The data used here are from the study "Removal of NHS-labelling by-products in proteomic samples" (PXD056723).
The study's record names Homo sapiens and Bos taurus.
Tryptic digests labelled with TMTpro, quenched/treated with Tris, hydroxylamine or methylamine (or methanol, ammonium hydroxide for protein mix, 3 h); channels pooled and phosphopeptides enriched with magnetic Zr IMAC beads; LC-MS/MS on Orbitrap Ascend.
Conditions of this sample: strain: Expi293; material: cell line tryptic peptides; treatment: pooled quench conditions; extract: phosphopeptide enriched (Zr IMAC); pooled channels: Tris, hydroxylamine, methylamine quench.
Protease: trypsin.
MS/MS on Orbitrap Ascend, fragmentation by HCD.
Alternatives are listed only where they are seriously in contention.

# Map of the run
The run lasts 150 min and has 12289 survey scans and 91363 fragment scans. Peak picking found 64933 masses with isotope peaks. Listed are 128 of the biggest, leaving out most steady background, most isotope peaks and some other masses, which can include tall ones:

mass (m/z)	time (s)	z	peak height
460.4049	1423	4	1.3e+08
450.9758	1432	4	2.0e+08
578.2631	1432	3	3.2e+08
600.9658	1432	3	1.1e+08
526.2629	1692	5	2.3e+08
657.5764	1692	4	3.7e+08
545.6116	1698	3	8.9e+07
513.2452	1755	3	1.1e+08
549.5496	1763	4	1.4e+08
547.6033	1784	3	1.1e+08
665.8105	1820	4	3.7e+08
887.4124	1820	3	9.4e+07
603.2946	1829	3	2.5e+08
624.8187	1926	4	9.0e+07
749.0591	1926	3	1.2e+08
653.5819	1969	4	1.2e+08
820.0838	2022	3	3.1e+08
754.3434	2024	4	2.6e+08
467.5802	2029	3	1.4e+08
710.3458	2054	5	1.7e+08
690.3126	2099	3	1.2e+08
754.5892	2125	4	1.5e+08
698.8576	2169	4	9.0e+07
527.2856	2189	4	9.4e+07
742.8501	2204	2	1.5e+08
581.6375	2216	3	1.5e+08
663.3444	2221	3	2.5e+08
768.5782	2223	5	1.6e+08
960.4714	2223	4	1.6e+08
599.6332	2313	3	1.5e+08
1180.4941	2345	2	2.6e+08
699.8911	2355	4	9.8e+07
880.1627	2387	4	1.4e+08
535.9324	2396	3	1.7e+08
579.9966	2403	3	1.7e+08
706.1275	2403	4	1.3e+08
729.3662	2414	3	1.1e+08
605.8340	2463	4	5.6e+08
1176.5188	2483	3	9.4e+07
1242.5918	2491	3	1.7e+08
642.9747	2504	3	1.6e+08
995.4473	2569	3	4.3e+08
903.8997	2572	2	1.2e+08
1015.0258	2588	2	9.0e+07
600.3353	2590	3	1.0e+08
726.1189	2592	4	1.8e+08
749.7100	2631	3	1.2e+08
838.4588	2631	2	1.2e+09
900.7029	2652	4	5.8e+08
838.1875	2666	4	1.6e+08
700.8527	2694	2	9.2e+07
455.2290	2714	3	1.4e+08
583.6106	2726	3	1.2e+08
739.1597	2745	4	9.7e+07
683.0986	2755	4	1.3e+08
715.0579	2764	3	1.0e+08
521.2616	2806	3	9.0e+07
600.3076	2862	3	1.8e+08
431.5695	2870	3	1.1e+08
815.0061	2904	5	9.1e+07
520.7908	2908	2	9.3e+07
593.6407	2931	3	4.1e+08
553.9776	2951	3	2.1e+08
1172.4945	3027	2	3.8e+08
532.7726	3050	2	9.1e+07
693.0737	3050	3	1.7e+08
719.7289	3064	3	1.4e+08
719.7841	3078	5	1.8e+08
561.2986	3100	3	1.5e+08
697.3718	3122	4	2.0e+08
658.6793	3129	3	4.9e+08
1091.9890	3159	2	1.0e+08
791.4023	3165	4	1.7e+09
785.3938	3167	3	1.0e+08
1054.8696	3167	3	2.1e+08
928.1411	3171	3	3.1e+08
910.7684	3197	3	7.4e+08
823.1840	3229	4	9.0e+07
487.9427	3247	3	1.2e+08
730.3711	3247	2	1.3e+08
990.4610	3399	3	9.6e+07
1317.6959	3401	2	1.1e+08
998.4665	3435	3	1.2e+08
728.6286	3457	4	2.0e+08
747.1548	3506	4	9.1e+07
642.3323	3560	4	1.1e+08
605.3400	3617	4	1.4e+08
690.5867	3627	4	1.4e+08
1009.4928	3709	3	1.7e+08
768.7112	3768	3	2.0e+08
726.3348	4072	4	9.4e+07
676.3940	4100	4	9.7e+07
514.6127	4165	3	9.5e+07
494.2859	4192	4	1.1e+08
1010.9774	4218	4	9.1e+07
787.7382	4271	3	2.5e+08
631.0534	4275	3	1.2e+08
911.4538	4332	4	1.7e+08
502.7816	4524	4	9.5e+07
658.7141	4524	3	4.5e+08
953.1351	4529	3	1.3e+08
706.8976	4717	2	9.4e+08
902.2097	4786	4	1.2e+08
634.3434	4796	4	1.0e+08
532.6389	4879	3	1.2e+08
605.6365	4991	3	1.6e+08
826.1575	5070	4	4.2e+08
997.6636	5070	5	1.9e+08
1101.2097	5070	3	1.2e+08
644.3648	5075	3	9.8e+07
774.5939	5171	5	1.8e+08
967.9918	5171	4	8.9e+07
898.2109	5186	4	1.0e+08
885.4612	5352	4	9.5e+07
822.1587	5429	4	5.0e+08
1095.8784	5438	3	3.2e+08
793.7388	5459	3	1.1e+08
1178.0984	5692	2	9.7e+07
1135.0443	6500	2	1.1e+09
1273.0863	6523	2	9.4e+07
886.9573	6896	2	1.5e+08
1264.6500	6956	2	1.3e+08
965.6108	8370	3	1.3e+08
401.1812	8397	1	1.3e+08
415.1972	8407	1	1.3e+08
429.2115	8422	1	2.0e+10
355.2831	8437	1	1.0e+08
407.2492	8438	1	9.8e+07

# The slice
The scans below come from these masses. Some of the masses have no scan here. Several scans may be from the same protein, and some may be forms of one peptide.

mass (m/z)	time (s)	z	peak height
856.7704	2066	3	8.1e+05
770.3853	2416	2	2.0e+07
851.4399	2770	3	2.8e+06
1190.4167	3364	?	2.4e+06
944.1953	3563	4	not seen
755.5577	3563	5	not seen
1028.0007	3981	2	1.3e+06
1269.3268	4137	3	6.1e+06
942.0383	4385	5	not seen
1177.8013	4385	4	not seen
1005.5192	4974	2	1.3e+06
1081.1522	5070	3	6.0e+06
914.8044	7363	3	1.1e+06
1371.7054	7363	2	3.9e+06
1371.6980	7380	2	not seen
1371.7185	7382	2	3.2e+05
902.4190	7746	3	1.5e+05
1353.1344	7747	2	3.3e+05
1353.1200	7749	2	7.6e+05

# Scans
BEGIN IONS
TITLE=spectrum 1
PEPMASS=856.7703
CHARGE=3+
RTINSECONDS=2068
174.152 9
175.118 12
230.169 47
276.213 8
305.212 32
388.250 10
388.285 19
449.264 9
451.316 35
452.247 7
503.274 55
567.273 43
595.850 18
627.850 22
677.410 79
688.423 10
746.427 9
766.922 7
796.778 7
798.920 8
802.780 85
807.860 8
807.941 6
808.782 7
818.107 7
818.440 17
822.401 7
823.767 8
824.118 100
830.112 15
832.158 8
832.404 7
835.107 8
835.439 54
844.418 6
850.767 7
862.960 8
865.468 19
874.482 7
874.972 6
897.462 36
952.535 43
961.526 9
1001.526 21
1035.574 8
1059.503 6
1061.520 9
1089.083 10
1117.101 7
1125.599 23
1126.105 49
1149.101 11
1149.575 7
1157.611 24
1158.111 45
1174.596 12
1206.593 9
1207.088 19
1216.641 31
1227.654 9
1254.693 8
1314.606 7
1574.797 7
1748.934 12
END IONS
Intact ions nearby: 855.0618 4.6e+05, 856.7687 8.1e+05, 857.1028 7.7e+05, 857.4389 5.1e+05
Ion assignments:
- 451.32: y1
- 677.41: y3
- 844.42: y4
- 1059.50: y6
- 1314.61: y9
- 1001.53: y13++
- 452.25: b1
- 567.27: b2
- 822.40: b5
- 1254.69: b6
- 627.85: b6++
- 798.92: b10++
- 862.96: b11++
- 746.43: y4-H3PO4
- 874.48: y5-H3PO4
- 961.53: y6-H3PO4
- 1216.64: y9-H3PO4
- 952.54: y13-H3PO4++
- 503.27: b2-CH4SO
- 897.46: b12-H3PO4++
- 824.12: prec-H3PO4+++
- 835.44: prec-CH4SO+++
- 850.77: prec-H2O+++
- 688.42: internal-PSAK[+304.2071]
- 305.21: whole tag
Suggested sequence: [+304.2071]-M[+15.9949]DPSAK[+304.2071]PSASQS[+79.9663]PEK[+304.2071] (0.99)

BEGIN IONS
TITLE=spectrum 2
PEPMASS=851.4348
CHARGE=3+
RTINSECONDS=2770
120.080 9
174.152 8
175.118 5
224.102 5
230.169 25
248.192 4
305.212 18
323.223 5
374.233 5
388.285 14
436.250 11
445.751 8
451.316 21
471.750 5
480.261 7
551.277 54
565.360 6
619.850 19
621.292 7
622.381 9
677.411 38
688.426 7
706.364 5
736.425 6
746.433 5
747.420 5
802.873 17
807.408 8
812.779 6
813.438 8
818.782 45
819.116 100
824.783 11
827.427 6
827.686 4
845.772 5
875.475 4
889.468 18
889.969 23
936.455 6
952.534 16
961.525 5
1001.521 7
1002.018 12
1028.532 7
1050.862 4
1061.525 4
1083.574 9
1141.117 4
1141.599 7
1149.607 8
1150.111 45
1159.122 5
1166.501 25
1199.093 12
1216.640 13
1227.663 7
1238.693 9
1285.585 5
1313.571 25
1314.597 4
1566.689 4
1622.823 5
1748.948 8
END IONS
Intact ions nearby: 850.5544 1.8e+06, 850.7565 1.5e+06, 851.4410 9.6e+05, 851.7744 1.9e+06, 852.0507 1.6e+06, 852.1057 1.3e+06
Relative to scan 1, the neutral mass is about 16.01 Da lighter. Recurring here: that scan's y1, y3 and y13++. Shifted by that mass, divided by the ion's charge: that scan's b1 to 436.25, b2 to 551.28, b6 to 1238.69, b6++ to 619.85.
Ion assignments:
- 451.32: y1
- 677.41: y3
- 1001.52: y13++
- 436.25: b1
- 551.28: b2
- 1238.69: b6
- 619.85: b6++
- 746.43: y4-H3PO4
- 961.53: y6-H3PO4
- 1216.64: y9-H3PO4
- 952.53: y13-H3PO4++
- 889.47: b12-H3PO4++
- 818.78: prec-H3PO4+++
- 845.77: prec-NH3+++
- 688.43: internal-PSAK[+304.2071]
- 305.21: whole tag
- 819.12: prec-H3PO4+++ isotope
- 889.97: b12-H3PO4++ isotope
- 1002.02: y13++ isotope
Suggested sequence: [+304.2071]-MDPSAK[+304.2071]PSASQS[+79.9663]PEK[+304.2071] (0.80) or [+304.2071]-MDPSAK[+304.2071]PSAS[+79.9663]QSPEK[+304.2071] (0.15)
The fragments leave the site open.

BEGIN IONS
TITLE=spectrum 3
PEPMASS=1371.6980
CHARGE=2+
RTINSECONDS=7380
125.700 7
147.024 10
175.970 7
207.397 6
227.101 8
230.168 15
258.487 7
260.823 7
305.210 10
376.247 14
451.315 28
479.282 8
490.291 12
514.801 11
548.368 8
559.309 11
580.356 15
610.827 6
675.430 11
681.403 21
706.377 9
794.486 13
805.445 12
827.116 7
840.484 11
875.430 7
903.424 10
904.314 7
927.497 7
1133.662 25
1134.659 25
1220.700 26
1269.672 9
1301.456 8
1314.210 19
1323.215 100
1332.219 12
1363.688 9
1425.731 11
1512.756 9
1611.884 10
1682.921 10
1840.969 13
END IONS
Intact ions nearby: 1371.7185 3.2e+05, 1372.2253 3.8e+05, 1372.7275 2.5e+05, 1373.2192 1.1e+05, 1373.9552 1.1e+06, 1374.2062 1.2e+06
Ion assignments:
- 451.32: y1
- 580.36: y2
- 681.40: y3
- 794.49: y4
- 1133.66: y7
- 1220.70: y8
- 376.25: b1
- 490.29: b2
- 903.42: b5
- 559.31: b3-H3PO4
- 706.38: b4-H3PO4
- 805.45: b5-H3PO4
- 875.43: a5
- 305.21: whole tag
- 1134.66: y7 isotope
Suggested sequence: [+304.2071]-ANS[+79.9663]FVGTAQYVSPELLTEK[+304.2071] (0.99)

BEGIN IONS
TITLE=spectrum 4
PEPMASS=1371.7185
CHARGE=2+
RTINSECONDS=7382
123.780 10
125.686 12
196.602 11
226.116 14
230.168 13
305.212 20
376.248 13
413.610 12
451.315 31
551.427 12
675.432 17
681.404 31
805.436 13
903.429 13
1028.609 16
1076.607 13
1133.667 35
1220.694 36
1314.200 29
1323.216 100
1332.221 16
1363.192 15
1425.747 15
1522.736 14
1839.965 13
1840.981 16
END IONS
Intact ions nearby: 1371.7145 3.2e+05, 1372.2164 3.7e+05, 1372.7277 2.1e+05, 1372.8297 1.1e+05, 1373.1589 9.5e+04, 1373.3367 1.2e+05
The same precursor as scan 3 and at about the same time. Shared peaks include that scan's b1, b5, y1, y3, y7 and y8.
Ion assignments:
- 451.32: y1
- 681.40: y3
- 1133.67: y7
- 1220.69: y8
- 376.25: b1
- 903.43: b5
- 1363.19: prec-NH3++
- 305.21: whole tag
Suggested sequence: [+304.2071]-ANS[+79.9663]FVGTAQYVSPELLTEK[+304.2071] (0.90)

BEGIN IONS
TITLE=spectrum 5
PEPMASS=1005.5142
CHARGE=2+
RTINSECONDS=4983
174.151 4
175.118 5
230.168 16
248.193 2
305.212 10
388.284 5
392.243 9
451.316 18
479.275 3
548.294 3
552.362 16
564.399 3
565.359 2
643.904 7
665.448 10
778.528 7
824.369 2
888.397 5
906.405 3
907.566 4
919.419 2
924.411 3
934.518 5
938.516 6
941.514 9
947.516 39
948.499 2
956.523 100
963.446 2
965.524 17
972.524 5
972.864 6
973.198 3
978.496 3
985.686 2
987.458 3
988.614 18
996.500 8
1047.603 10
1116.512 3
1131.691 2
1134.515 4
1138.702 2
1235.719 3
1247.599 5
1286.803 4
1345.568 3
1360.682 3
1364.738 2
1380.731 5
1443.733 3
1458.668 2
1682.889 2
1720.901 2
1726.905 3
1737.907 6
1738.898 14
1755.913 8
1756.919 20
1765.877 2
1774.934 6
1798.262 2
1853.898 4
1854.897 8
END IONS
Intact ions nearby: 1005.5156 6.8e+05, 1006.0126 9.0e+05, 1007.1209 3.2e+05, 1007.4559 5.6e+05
Ion assignments:
- 451.32: y1
- 552.36: y2
- 665.45: y3
- 778.53: y4
- 907.57: y5
- 1235.72: y8
- 1364.74: y9
- 392.24: b1
- 479.28: b2
- 1345.57: b9
- 1458.67: b10
- 988.61: y6-H2O
- 548.29: b3-H3PO4
- 906.41: b6-H3PO4
- 1134.52: b8-H3PO4
- 1247.60: b9-H3PO4
- 1360.68: b10-H3PO4
- 956.52: prec-H3PO4++
- 996.50: prec-H2O++
- 305.21: whole tag
Suggested sequence: [+304.2071]-SSS[+79.9663]ENDVELLTK[+304.2071] (0.95)

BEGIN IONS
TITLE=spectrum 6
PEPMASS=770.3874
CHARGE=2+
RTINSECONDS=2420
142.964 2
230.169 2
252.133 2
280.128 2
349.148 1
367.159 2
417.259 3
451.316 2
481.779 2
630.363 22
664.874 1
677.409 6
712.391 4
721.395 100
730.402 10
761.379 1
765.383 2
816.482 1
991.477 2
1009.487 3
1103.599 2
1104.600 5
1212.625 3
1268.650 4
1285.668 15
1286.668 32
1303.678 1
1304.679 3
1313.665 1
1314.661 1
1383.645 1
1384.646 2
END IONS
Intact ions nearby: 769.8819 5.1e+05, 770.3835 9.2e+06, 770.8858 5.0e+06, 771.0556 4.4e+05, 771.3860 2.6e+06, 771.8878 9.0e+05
Ion assignments:
- 451.32: y1
- 677.41: y3
- 481.78: y5++
- 630.36: y8++
- 816.48: y4-NH3
- 664.87: y9-H3PO4++
- 280.13: b3-H3PO4
- 367.16: b4-H3PO4
- 765.38: b7-H3PO4
- 991.48: b9-H3PO4
- 721.40: prec-H3PO4++
- 761.38: prec-H2O++
Suggested sequence: [+42.0106]-AS[+79.9663]PSLERPEK[+304.2071] (0.98)

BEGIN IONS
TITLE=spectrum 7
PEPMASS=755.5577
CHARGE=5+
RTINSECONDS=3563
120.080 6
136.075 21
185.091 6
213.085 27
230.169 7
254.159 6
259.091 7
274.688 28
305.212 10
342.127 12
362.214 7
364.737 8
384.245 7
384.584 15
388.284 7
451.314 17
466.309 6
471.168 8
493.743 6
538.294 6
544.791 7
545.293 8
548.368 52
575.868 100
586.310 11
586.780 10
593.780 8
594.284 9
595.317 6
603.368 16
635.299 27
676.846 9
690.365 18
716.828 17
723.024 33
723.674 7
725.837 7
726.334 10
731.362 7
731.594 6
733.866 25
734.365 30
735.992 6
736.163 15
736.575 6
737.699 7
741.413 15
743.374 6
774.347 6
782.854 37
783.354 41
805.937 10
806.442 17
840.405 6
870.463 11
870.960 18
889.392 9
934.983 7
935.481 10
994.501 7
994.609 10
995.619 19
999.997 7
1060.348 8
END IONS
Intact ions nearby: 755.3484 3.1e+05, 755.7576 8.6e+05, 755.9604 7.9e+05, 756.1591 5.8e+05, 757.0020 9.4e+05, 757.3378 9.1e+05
Ion assignments:
- 451.31: y1
- 548.37: y2
- 274.69: y2++
- 575.87: y7++
- 384.25: y7+++
- 741.41: y10++
- 805.94: y11++
- 870.46: y12++
- 934.98: y13++
- 493.74: b5++
- 593.78: b7++
- 725.84: b9++
- 782.85: b10++
- 364.74: b4-H3PO4++
- 544.79: b7-H3PO4++
- 595.32: b8-H3PO4++
- 635.30: b8-H2O++
- 676.85: b9-H3PO4++
- 716.83: b9-H2O++
- 733.87: b10-H3PO4++
- 774.35: b10-NH3++
- 185.09: internal-PD-CO
- 213.09: internal-PD
- 254.16: internal-PR
- 259.09: internal-EE
- 342.13: internal-PDE
- 466.31: internal-PRVI
- 471.17: internal-PDEE
- 603.37: internal-PRVIH
- 136.08: immonium Y
- 305.21: whole tag
- 545.29: b7-H3PO4++ isotope
- 594.28: b7++ isotope
- 726.33: b9++ isotope
- 734.37: b10-H3PO4++ isotope
- 783.35: b10++ isotope
- 806.44: y11++ isotope
- 870.96: y12++ isotope
- 935.48: y13++ isotope
Suggested sequence: [+304.2071]-RVS[+79.9663]VC[+57.0215]AETYNPDEEEEDTDPRVIHPK[+304.2071] (0.99)

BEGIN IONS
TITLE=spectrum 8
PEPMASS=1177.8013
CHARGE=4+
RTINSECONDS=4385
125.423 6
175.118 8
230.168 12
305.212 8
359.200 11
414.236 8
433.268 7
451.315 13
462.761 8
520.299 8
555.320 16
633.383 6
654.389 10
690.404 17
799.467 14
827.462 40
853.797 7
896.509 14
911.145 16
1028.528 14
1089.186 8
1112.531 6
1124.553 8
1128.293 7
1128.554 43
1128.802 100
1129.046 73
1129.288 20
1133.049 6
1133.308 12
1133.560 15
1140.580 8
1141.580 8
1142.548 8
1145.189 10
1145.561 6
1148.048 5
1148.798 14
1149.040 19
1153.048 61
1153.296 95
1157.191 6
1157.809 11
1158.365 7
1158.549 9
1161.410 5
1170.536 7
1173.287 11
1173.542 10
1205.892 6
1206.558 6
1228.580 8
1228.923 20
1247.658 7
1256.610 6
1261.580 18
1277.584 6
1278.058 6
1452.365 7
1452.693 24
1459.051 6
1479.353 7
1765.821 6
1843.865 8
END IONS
Ion assignments:
- 175.12: y1
- 359.20: y3
- 555.32: y5
- 654.39: y6
- 896.51: y8
- 1140.58: y10
- 433.27: b1
- 520.30: b2
- 633.38: b3
- 690.40: b4
- 827.46: b5
- 414.24: b5++
- 462.76: b6++
- 1247.66: b9
- 799.47: a5
- 305.21: whole tag
- 1141.58: y10 isotope
Suggested sequence: [+304.2071]-QSLGHPPPEPGPDRVADAK[+304.2071]GDS[+79.9663]ES[+79.9663]EEDEDLEVPVPSR picked at isotope +2 (0.90)

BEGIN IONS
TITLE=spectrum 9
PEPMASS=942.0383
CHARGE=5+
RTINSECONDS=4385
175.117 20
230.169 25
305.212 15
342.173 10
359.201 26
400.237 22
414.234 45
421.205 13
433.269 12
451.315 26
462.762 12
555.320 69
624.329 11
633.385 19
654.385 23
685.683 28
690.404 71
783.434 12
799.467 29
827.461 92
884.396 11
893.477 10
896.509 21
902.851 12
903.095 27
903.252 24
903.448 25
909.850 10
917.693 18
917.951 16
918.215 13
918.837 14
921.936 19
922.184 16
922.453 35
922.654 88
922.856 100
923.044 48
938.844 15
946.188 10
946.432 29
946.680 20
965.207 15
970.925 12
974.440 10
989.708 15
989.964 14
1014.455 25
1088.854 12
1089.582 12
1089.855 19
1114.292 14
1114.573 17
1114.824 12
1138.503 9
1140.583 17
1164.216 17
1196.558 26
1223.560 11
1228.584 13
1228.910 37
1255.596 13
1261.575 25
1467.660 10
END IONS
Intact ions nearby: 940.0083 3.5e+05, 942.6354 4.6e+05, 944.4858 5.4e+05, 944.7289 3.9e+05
Ion assignments:
- 175.12: y1
- 359.20: y3
- 555.32: y5
- 654.39: y6
- 783.43: y7
- 896.51: y8
- 1140.58: y10
- 1255.60: y11
- 923.04: y21+++
- 433.27: b1
- 633.39: b3
- 690.40: b4
- 827.46: b5
- 414.23: b5++
- 462.76: b6++
- 624.33: b9++
- 685.68: b17+++
- 342.17: y3-NH3
- 799.47: a5
- 922.45: prec-H3PO4^5
- 421.21: internal-PPPE
- 305.21: whole tag
- 922.65: prec-H3PO4^5 isotope
- 922.86: prec-H3PO4^5 2nd isotope
Suggested sequence: [+304.2071]-QSLGHPPPEPGPDRVADAK[+304.2071]GDS[+79.9663]ES[+79.9663]EEDEDLEVPVPSR (0.90)

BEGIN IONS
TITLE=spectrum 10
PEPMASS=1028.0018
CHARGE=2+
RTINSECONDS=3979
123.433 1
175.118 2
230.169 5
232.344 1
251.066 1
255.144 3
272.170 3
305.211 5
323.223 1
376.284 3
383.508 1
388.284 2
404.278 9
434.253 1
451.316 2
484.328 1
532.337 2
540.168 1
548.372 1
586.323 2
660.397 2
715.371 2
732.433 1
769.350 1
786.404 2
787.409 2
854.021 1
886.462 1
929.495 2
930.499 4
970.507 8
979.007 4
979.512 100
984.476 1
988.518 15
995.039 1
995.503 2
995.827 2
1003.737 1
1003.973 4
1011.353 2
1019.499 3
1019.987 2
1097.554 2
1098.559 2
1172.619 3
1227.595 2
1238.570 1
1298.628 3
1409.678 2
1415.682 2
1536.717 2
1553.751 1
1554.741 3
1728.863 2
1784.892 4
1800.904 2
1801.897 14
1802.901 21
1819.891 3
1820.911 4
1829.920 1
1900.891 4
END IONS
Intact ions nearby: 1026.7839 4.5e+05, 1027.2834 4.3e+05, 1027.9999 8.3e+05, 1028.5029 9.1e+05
Ion assignments:
- 175.12: y1
- 272.17: y2
- 586.32: y5
- 715.37: y6
- 786.40: y7
- 404.28: b1
- 532.34: b2
- 660.40: b3
- 255.14: y2-NH3
- 1097.55: y10-H3PO4
- 1553.75: y14-H3PO4
- 929.50: b6-H3PO4
- 376.28: a1
- 979.01: prec-H3PO4++
- 1019.50: prec-NH3++
- 305.21: whole tag
- 1098.56: y10-H3PO4 isotope
Suggested sequence: [+304.2071]-VQQAES[+79.9663]LEAESNLPR (0.90)

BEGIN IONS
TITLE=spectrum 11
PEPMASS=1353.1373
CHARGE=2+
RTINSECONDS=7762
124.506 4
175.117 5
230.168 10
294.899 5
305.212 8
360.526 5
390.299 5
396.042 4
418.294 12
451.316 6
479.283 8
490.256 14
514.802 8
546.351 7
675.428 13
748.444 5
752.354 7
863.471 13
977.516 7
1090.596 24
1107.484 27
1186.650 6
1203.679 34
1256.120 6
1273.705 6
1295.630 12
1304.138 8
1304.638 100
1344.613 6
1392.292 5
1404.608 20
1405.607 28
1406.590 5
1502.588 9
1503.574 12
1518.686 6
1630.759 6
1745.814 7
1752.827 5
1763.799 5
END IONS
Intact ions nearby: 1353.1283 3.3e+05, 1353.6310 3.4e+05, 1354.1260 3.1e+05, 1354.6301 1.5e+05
Ion assignments:
- 175.12: y1
- 490.26: y4
- 752.35: y6
- 1107.48: y9
- 418.29: b1
- 546.35: b2
- 748.44: b4
- 863.47: b5
- 977.52: b6
- 1090.60: b7
- 1203.68: b8
- 1404.61: y12-H3PO4
- 1630.76: y14-H3PO4
- 1186.65: b8-NH3
- 390.30: a1
- 1304.14: prec-H3PO4++
- 1344.61: prec-NH3++
- 305.21: whole tag
- 1405.61: y12-H3PO4 isotope
Suggested sequence: [+304.2071]-LQTTDNLLPMS[+79.9663]PEEFDEVSR (0.99)

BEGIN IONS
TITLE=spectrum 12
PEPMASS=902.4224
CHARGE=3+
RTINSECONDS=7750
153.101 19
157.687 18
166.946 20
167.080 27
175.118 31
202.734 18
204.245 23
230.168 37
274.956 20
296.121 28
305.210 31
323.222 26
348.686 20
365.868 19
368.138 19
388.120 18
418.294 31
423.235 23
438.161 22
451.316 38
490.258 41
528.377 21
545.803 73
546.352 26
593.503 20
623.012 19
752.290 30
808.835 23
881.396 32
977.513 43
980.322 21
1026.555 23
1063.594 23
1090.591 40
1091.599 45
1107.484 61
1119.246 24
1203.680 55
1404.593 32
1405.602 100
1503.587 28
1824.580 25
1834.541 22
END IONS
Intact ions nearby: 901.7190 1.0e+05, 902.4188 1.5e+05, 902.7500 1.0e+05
Same neutral mass as scan 11, at another charge and at about the same time. The peaks in common include scan 11's b1, b2, b6, b7, b8, y1, y4 and y9.
Ion assignments:
- 175.12: y1
- 490.26: y4
- 881.40: y7
- 1107.48: y9
- 418.29: b1
- 546.35: b2
- 977.51: b6
- 1090.59: b7
- 1203.68: b8
- 1404.59: y12-H3PO4
- 305.21: whole tag
- 1091.60: b7 isotope
Suggested sequence: [+304.2071]-LQTTDNLLPMS[+79.9663]PEEFDEVSR (0.90)

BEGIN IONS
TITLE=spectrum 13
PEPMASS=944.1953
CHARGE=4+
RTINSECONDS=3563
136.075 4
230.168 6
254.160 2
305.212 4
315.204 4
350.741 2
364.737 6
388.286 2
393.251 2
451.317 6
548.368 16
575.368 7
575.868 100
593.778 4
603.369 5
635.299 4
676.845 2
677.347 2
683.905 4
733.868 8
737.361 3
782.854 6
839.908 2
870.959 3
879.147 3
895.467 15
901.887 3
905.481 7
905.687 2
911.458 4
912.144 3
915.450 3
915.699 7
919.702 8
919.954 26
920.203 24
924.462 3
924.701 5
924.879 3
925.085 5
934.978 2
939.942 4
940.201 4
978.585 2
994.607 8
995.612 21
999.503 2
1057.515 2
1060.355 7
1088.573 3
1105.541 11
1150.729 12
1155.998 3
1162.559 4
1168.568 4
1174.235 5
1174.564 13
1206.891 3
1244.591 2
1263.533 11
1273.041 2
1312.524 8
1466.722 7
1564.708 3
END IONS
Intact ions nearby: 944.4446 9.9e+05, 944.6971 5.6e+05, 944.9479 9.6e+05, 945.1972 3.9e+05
The same neutral mass as scan 7, in a different charge state and at about the same time. Shared peaks include that scan's b7++, b10++, y1, y2, y7++ and y13++.
Ion assignments:
- 451.32: y1
- 548.37: y2
- 1150.73: y7
- 575.87: y7++
- 683.91: y9++
- 934.98: y13++
- 999.50: y14++
- 1105.54: y16++
- 737.36: y16+++
- 1162.56: y17++
- 1057.52: b6
- 593.78: b7++
- 1564.71: b10
- 782.85: b10++
- 1312.52: b19++
- 315.20: b3-H3PO4++
- 364.74: b4-H3PO4++
- 1088.57: b7-H3PO4
- 635.30: b8-H2O++
- 676.85: b9-H3PO4++
- 1466.72: b10-H3PO4
- 733.87: b10-H3PO4++
- 839.91: b12-H3PO4++
- 1263.53: b19-H3PO4++
- 919.70: prec-H3PO4++++
- 939.94: prec-NH3++++
- 254.16: internal-PR
- 603.37: internal-PRVIH
- 136.08: immonium Y
- 305.21: whole tag
- 677.35: b9-H3PO4++ isotope
- 919.95: prec-H3PO4++++ isotope
- 920.20: prec-H3PO4++++ 2nd isotope
- 940.20: prec-NH3++++ isotope
Suggested sequence: [+304.2071]-RVS[+79.9663]VC[+57.0215]AETYNPDEEEEDTDPRVIHPK[+304.2071] (0.90)

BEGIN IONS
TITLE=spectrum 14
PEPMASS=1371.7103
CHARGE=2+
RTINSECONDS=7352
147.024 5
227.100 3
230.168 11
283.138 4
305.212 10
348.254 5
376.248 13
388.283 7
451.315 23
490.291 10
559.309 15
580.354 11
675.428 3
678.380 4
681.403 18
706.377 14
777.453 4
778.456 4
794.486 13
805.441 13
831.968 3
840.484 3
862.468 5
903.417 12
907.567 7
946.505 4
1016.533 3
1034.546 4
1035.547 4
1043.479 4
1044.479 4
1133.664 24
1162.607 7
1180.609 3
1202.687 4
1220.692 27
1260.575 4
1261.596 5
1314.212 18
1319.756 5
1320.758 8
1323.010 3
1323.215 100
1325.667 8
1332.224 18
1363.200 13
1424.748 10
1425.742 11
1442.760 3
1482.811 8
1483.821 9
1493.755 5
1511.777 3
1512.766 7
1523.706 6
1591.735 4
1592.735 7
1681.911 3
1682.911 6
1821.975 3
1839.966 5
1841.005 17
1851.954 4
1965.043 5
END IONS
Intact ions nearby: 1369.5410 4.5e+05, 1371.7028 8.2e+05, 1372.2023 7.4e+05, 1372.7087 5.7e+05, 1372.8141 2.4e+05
The same precursor as scan 4 and at about the same time. Recurring here: that scan's b1, b5, y1, y3, y7 and y8.
Ion assignments:
- 451.32: y1
- 580.35: y2
- 681.40: y3
- 794.49: y4
- 907.57: y5
- 1133.66: y7
- 1220.69: y8
- 1319.76: y9
- 1482.81: y10
- 1681.91: y12
- 1839.97: y14
- 376.25: b1
- 490.29: b2
- 903.42: b5
- 1260.58: b9
- 777.45: y4-NH3
- 1202.69: y8-H2O
- 1821.98: y14-H2O
- 559.31: b3-H3PO4
- 706.38: b4-H3PO4
- 805.44: b5-H3PO4
- 862.47: b6-H3PO4
- 1043.48: b7-H2O
- 1034.55: b8-H3PO4
- 1162.61: b9-H3PO4
- 1325.67: b10-H3PO4
- 1424.75: b11-H3PO4
- 1511.78: b12-H3PO4
- 1591.74: b12-H2O
- 348.25: a1
- 1363.20: prec-NH3++
- 227.10: internal-PE
- 305.21: whole tag
- 1035.55: b8-H3PO4 isotope
- 1044.48: b7-H2O isotope
- 1425.74: b11-H3PO4 isotope
- 1483.82: y10 isotope
- 1592.74: b12-H2O isotope
- 1682.91: y12 isotope
Suggested sequence: [+304.2071]-ANS[+79.9663]FVGTAQYVSPELLTEK[+304.2071] (0.99)

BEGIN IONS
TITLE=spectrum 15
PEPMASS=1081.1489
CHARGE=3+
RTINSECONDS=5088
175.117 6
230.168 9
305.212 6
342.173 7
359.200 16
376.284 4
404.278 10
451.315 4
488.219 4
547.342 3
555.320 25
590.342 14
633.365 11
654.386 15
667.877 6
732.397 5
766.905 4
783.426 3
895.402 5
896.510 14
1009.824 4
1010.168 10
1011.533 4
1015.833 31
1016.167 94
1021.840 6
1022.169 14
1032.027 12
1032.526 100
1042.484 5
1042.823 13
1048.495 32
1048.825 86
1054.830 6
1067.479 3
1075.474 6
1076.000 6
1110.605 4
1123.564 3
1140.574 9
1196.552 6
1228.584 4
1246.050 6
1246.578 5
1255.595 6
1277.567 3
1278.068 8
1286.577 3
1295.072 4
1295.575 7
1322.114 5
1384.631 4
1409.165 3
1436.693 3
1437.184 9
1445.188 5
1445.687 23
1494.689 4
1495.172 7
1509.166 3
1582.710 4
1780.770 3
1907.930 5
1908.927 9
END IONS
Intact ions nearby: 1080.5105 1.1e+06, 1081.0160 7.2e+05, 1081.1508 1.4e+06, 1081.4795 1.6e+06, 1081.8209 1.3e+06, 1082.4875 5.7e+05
Compared with scan 9, this peptide measures about 1464.73 Da lighter. Shared peaks include scan 9's y1, y3, y5, y6, y7, y8, y10 and y11.
Ion assignments:
- 175.12: y1
- 359.20: y3
- 555.32: y5
- 654.39: y6
- 783.43: y7
- 896.51: y8
- 1011.53: y9
- 1140.57: y10
- 1255.60: y11
- 1384.63: y12
- 404.28: b1
- 590.34: b3
- 547.34: b5++
- 633.37: b7++
- 342.17: y3-NH3
- 1582.71: y14-H3PO4
- 1277.57: y20-H3PO4++
- 667.88: b8-H3PO4++
- 732.40: b9-H3PO4++
- 1295.07: b18-H3PO4++
- 376.28: a1
- 1048.50: prec-H3PO4+++
- 1075.47: prec-NH3+++
- 305.21: whole tag
- 1048.83: prec-H3PO4+++ isotope
- 1278.07: y20-H3PO4++ isotope
- 1295.58: b18-H3PO4++ isotope
Suggested sequence: [+304.2071]-VADAK[+304.2071]GDS[+79.9663]ES[+79.9663]EEDEDLEVPVPSR (0.99)

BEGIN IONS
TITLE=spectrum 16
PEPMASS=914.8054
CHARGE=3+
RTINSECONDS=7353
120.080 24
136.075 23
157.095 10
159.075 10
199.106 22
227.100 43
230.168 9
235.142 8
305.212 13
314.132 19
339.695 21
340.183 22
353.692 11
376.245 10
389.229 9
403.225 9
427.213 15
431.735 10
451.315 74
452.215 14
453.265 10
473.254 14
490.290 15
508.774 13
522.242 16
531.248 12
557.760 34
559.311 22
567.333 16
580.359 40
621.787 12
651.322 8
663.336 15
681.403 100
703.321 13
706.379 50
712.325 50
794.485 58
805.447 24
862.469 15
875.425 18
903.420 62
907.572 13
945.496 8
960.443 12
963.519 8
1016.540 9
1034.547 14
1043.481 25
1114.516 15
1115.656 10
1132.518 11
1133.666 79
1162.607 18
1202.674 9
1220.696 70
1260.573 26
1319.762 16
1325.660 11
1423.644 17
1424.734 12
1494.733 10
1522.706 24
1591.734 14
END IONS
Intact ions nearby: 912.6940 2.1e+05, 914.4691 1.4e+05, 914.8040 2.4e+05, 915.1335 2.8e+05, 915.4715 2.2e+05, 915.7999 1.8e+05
The same neutral mass as scan 14, at another charge and at about the same time. Recurring here: that scan's y1, y2, y3, y4, y5, y7, y8 and y9.
Ion assignments:
- 451.32: y1
- 580.36: y2
- 681.40: y3
- 794.49: y4
- 907.57: y5
- 1133.67: y7
- 567.33: y7++
- 1220.70: y8
- 1319.76: y9
- 376.25: b1
- 490.29: b2
- 903.42: b5
- 960.44: b6
- 1132.52: b8
- 1260.57: b9
- 1423.64: b10
- 1522.71: b11
- 389.23: y4-NH3++
- 1115.66: y7-H2O
- 1202.67: y8-H2O
- 559.31: b3-H3PO4
- 706.38: b4-H3PO4
- 805.45: b5-H3PO4
- 862.47: b6-H3PO4
- 963.52: b7-H3PO4
- 1043.48: b7-H2O
- 1034.55: b8-H3PO4
- 1114.52: b8-H2O
- 1162.61: b9-H3PO4
- 1325.66: b10-H3PO4
- 1424.73: b11-H3PO4
- 1591.73: b12-H2O
- 875.43: a5
- 157.10: internal-VG
- 159.08: internal-GT
- 199.11: internal-PE-CO
- 227.10: internal-PE
- 314.13: internal-SPE
- 340.18: internal-PEL
- 427.21: internal-SPEL
- 453.27: internal-PELL
- 120.08: immonium F
- 136.08: immonium Y
- 305.21: whole tag
Suggested sequence: [+304.2071]-ANS[+79.9663]FVGTAQYVSPELLTEK[+304.2071] (0.99)

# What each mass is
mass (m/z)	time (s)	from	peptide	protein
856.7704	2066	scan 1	[+304.2071]-M[+15.9949]DPSAK[+304.2071]PSASQS[+79.9663]PEK[+304.2071]	SOX11
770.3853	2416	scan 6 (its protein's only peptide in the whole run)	[+42.0106]-AS[+79.9663]PSLERPEK[+304.2071]	KRR1 (rests on one peptide)
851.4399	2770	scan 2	[+304.2071]-MDPSAK[+304.2071]PSASQS[+79.9663]PEK[+304.2071] (site uncertain)	SOX11
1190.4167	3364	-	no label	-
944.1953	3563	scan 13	[+304.2071]-RVS[+79.9663]VC[+57.0215]AETYNPDEEEEDTDPRVIHPK[+304.2071]	PRKAR2A
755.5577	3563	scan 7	[+304.2071]-RVS[+79.9663]VC[+57.0215]AETYNPDEEEEDTDPRVIHPK[+304.2071]	PRKAR2A
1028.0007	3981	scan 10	[+304.2071]-VQQAES[+79.9663]LEAESNLPR	SOX11
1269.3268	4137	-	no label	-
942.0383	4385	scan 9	[+304.2071]-QSLGHPPPEPGPDRVADAK[+304.2071]GDS[+79.9663]ES[+79.9663]EEDEDLEVPVPSR	PRKAR2A
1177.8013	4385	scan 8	[+304.2071]-QSLGHPPPEPGPDRVADAK[+304.2071]GDS[+79.9663]ES[+79.9663]EEDEDLEVPVPSR picked at isotope +2	PRKAR2A
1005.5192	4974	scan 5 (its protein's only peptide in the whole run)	[+304.2071]-SSS[+79.9663]ENDVELLTK[+304.2071]	FHDC1 (rests on one peptide)
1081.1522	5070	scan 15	[+304.2071]-VADAK[+304.2071]GDS[+79.9663]ES[+79.9663]EEDEDLEVPVPSR	PRKAR2A
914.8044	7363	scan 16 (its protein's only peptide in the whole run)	[+304.2071]-ANS[+79.9663]FVGTAQYVSPELLTEK[+304.2071]	PDPK1 (or a close relative) (rests on one peptide)
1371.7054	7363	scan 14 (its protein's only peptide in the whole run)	[+304.2071]-ANS[+79.9663]FVGTAQYVSPELLTEK[+304.2071]	PDPK1 (or a close relative) (rests on one peptide)
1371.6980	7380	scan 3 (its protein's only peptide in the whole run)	[+304.2071]-ANS[+79.9663]FVGTAQYVSPELLTEK[+304.2071]	PDPK1 (or a close relative) (rests on one peptide)
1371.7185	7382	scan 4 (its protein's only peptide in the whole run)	[+304.2071]-ANS[+79.9663]FVGTAQYVSPELLTEK[+304.2071]	PDPK1 (or a close relative) (rests on one peptide)
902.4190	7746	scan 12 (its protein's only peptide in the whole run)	[+304.2071]-LQTTDNLLPMS[+79.9663]PEEFDEVSR	STAT1 (rests on one peptide)
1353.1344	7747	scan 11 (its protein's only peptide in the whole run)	[+304.2071]-LQTTDNLLPMS[+79.9663]PEEFDEVSR	STAT1 (rests on one peptide)
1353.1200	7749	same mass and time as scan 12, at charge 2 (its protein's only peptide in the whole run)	[+304.2071]-LQTTDNLLPMS[+79.9663]PEEFDEVSR	STAT1 (rests on one peptide)

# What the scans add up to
- Scans 1, 2 and 10: 2 peptides of Transcription factor SOX-11 (SOX11, P35716). These scans cover residues 2-16 and 126-140 of its 441 residues.
- Scans 7, 8, 9, 13 and 15: 3 peptides of cAMP-dependent protein kinase type II-alpha regulatory subunit (PRKAR2A, P13861). These scans cover residues 57-93 and 97-122 of its 404 residues.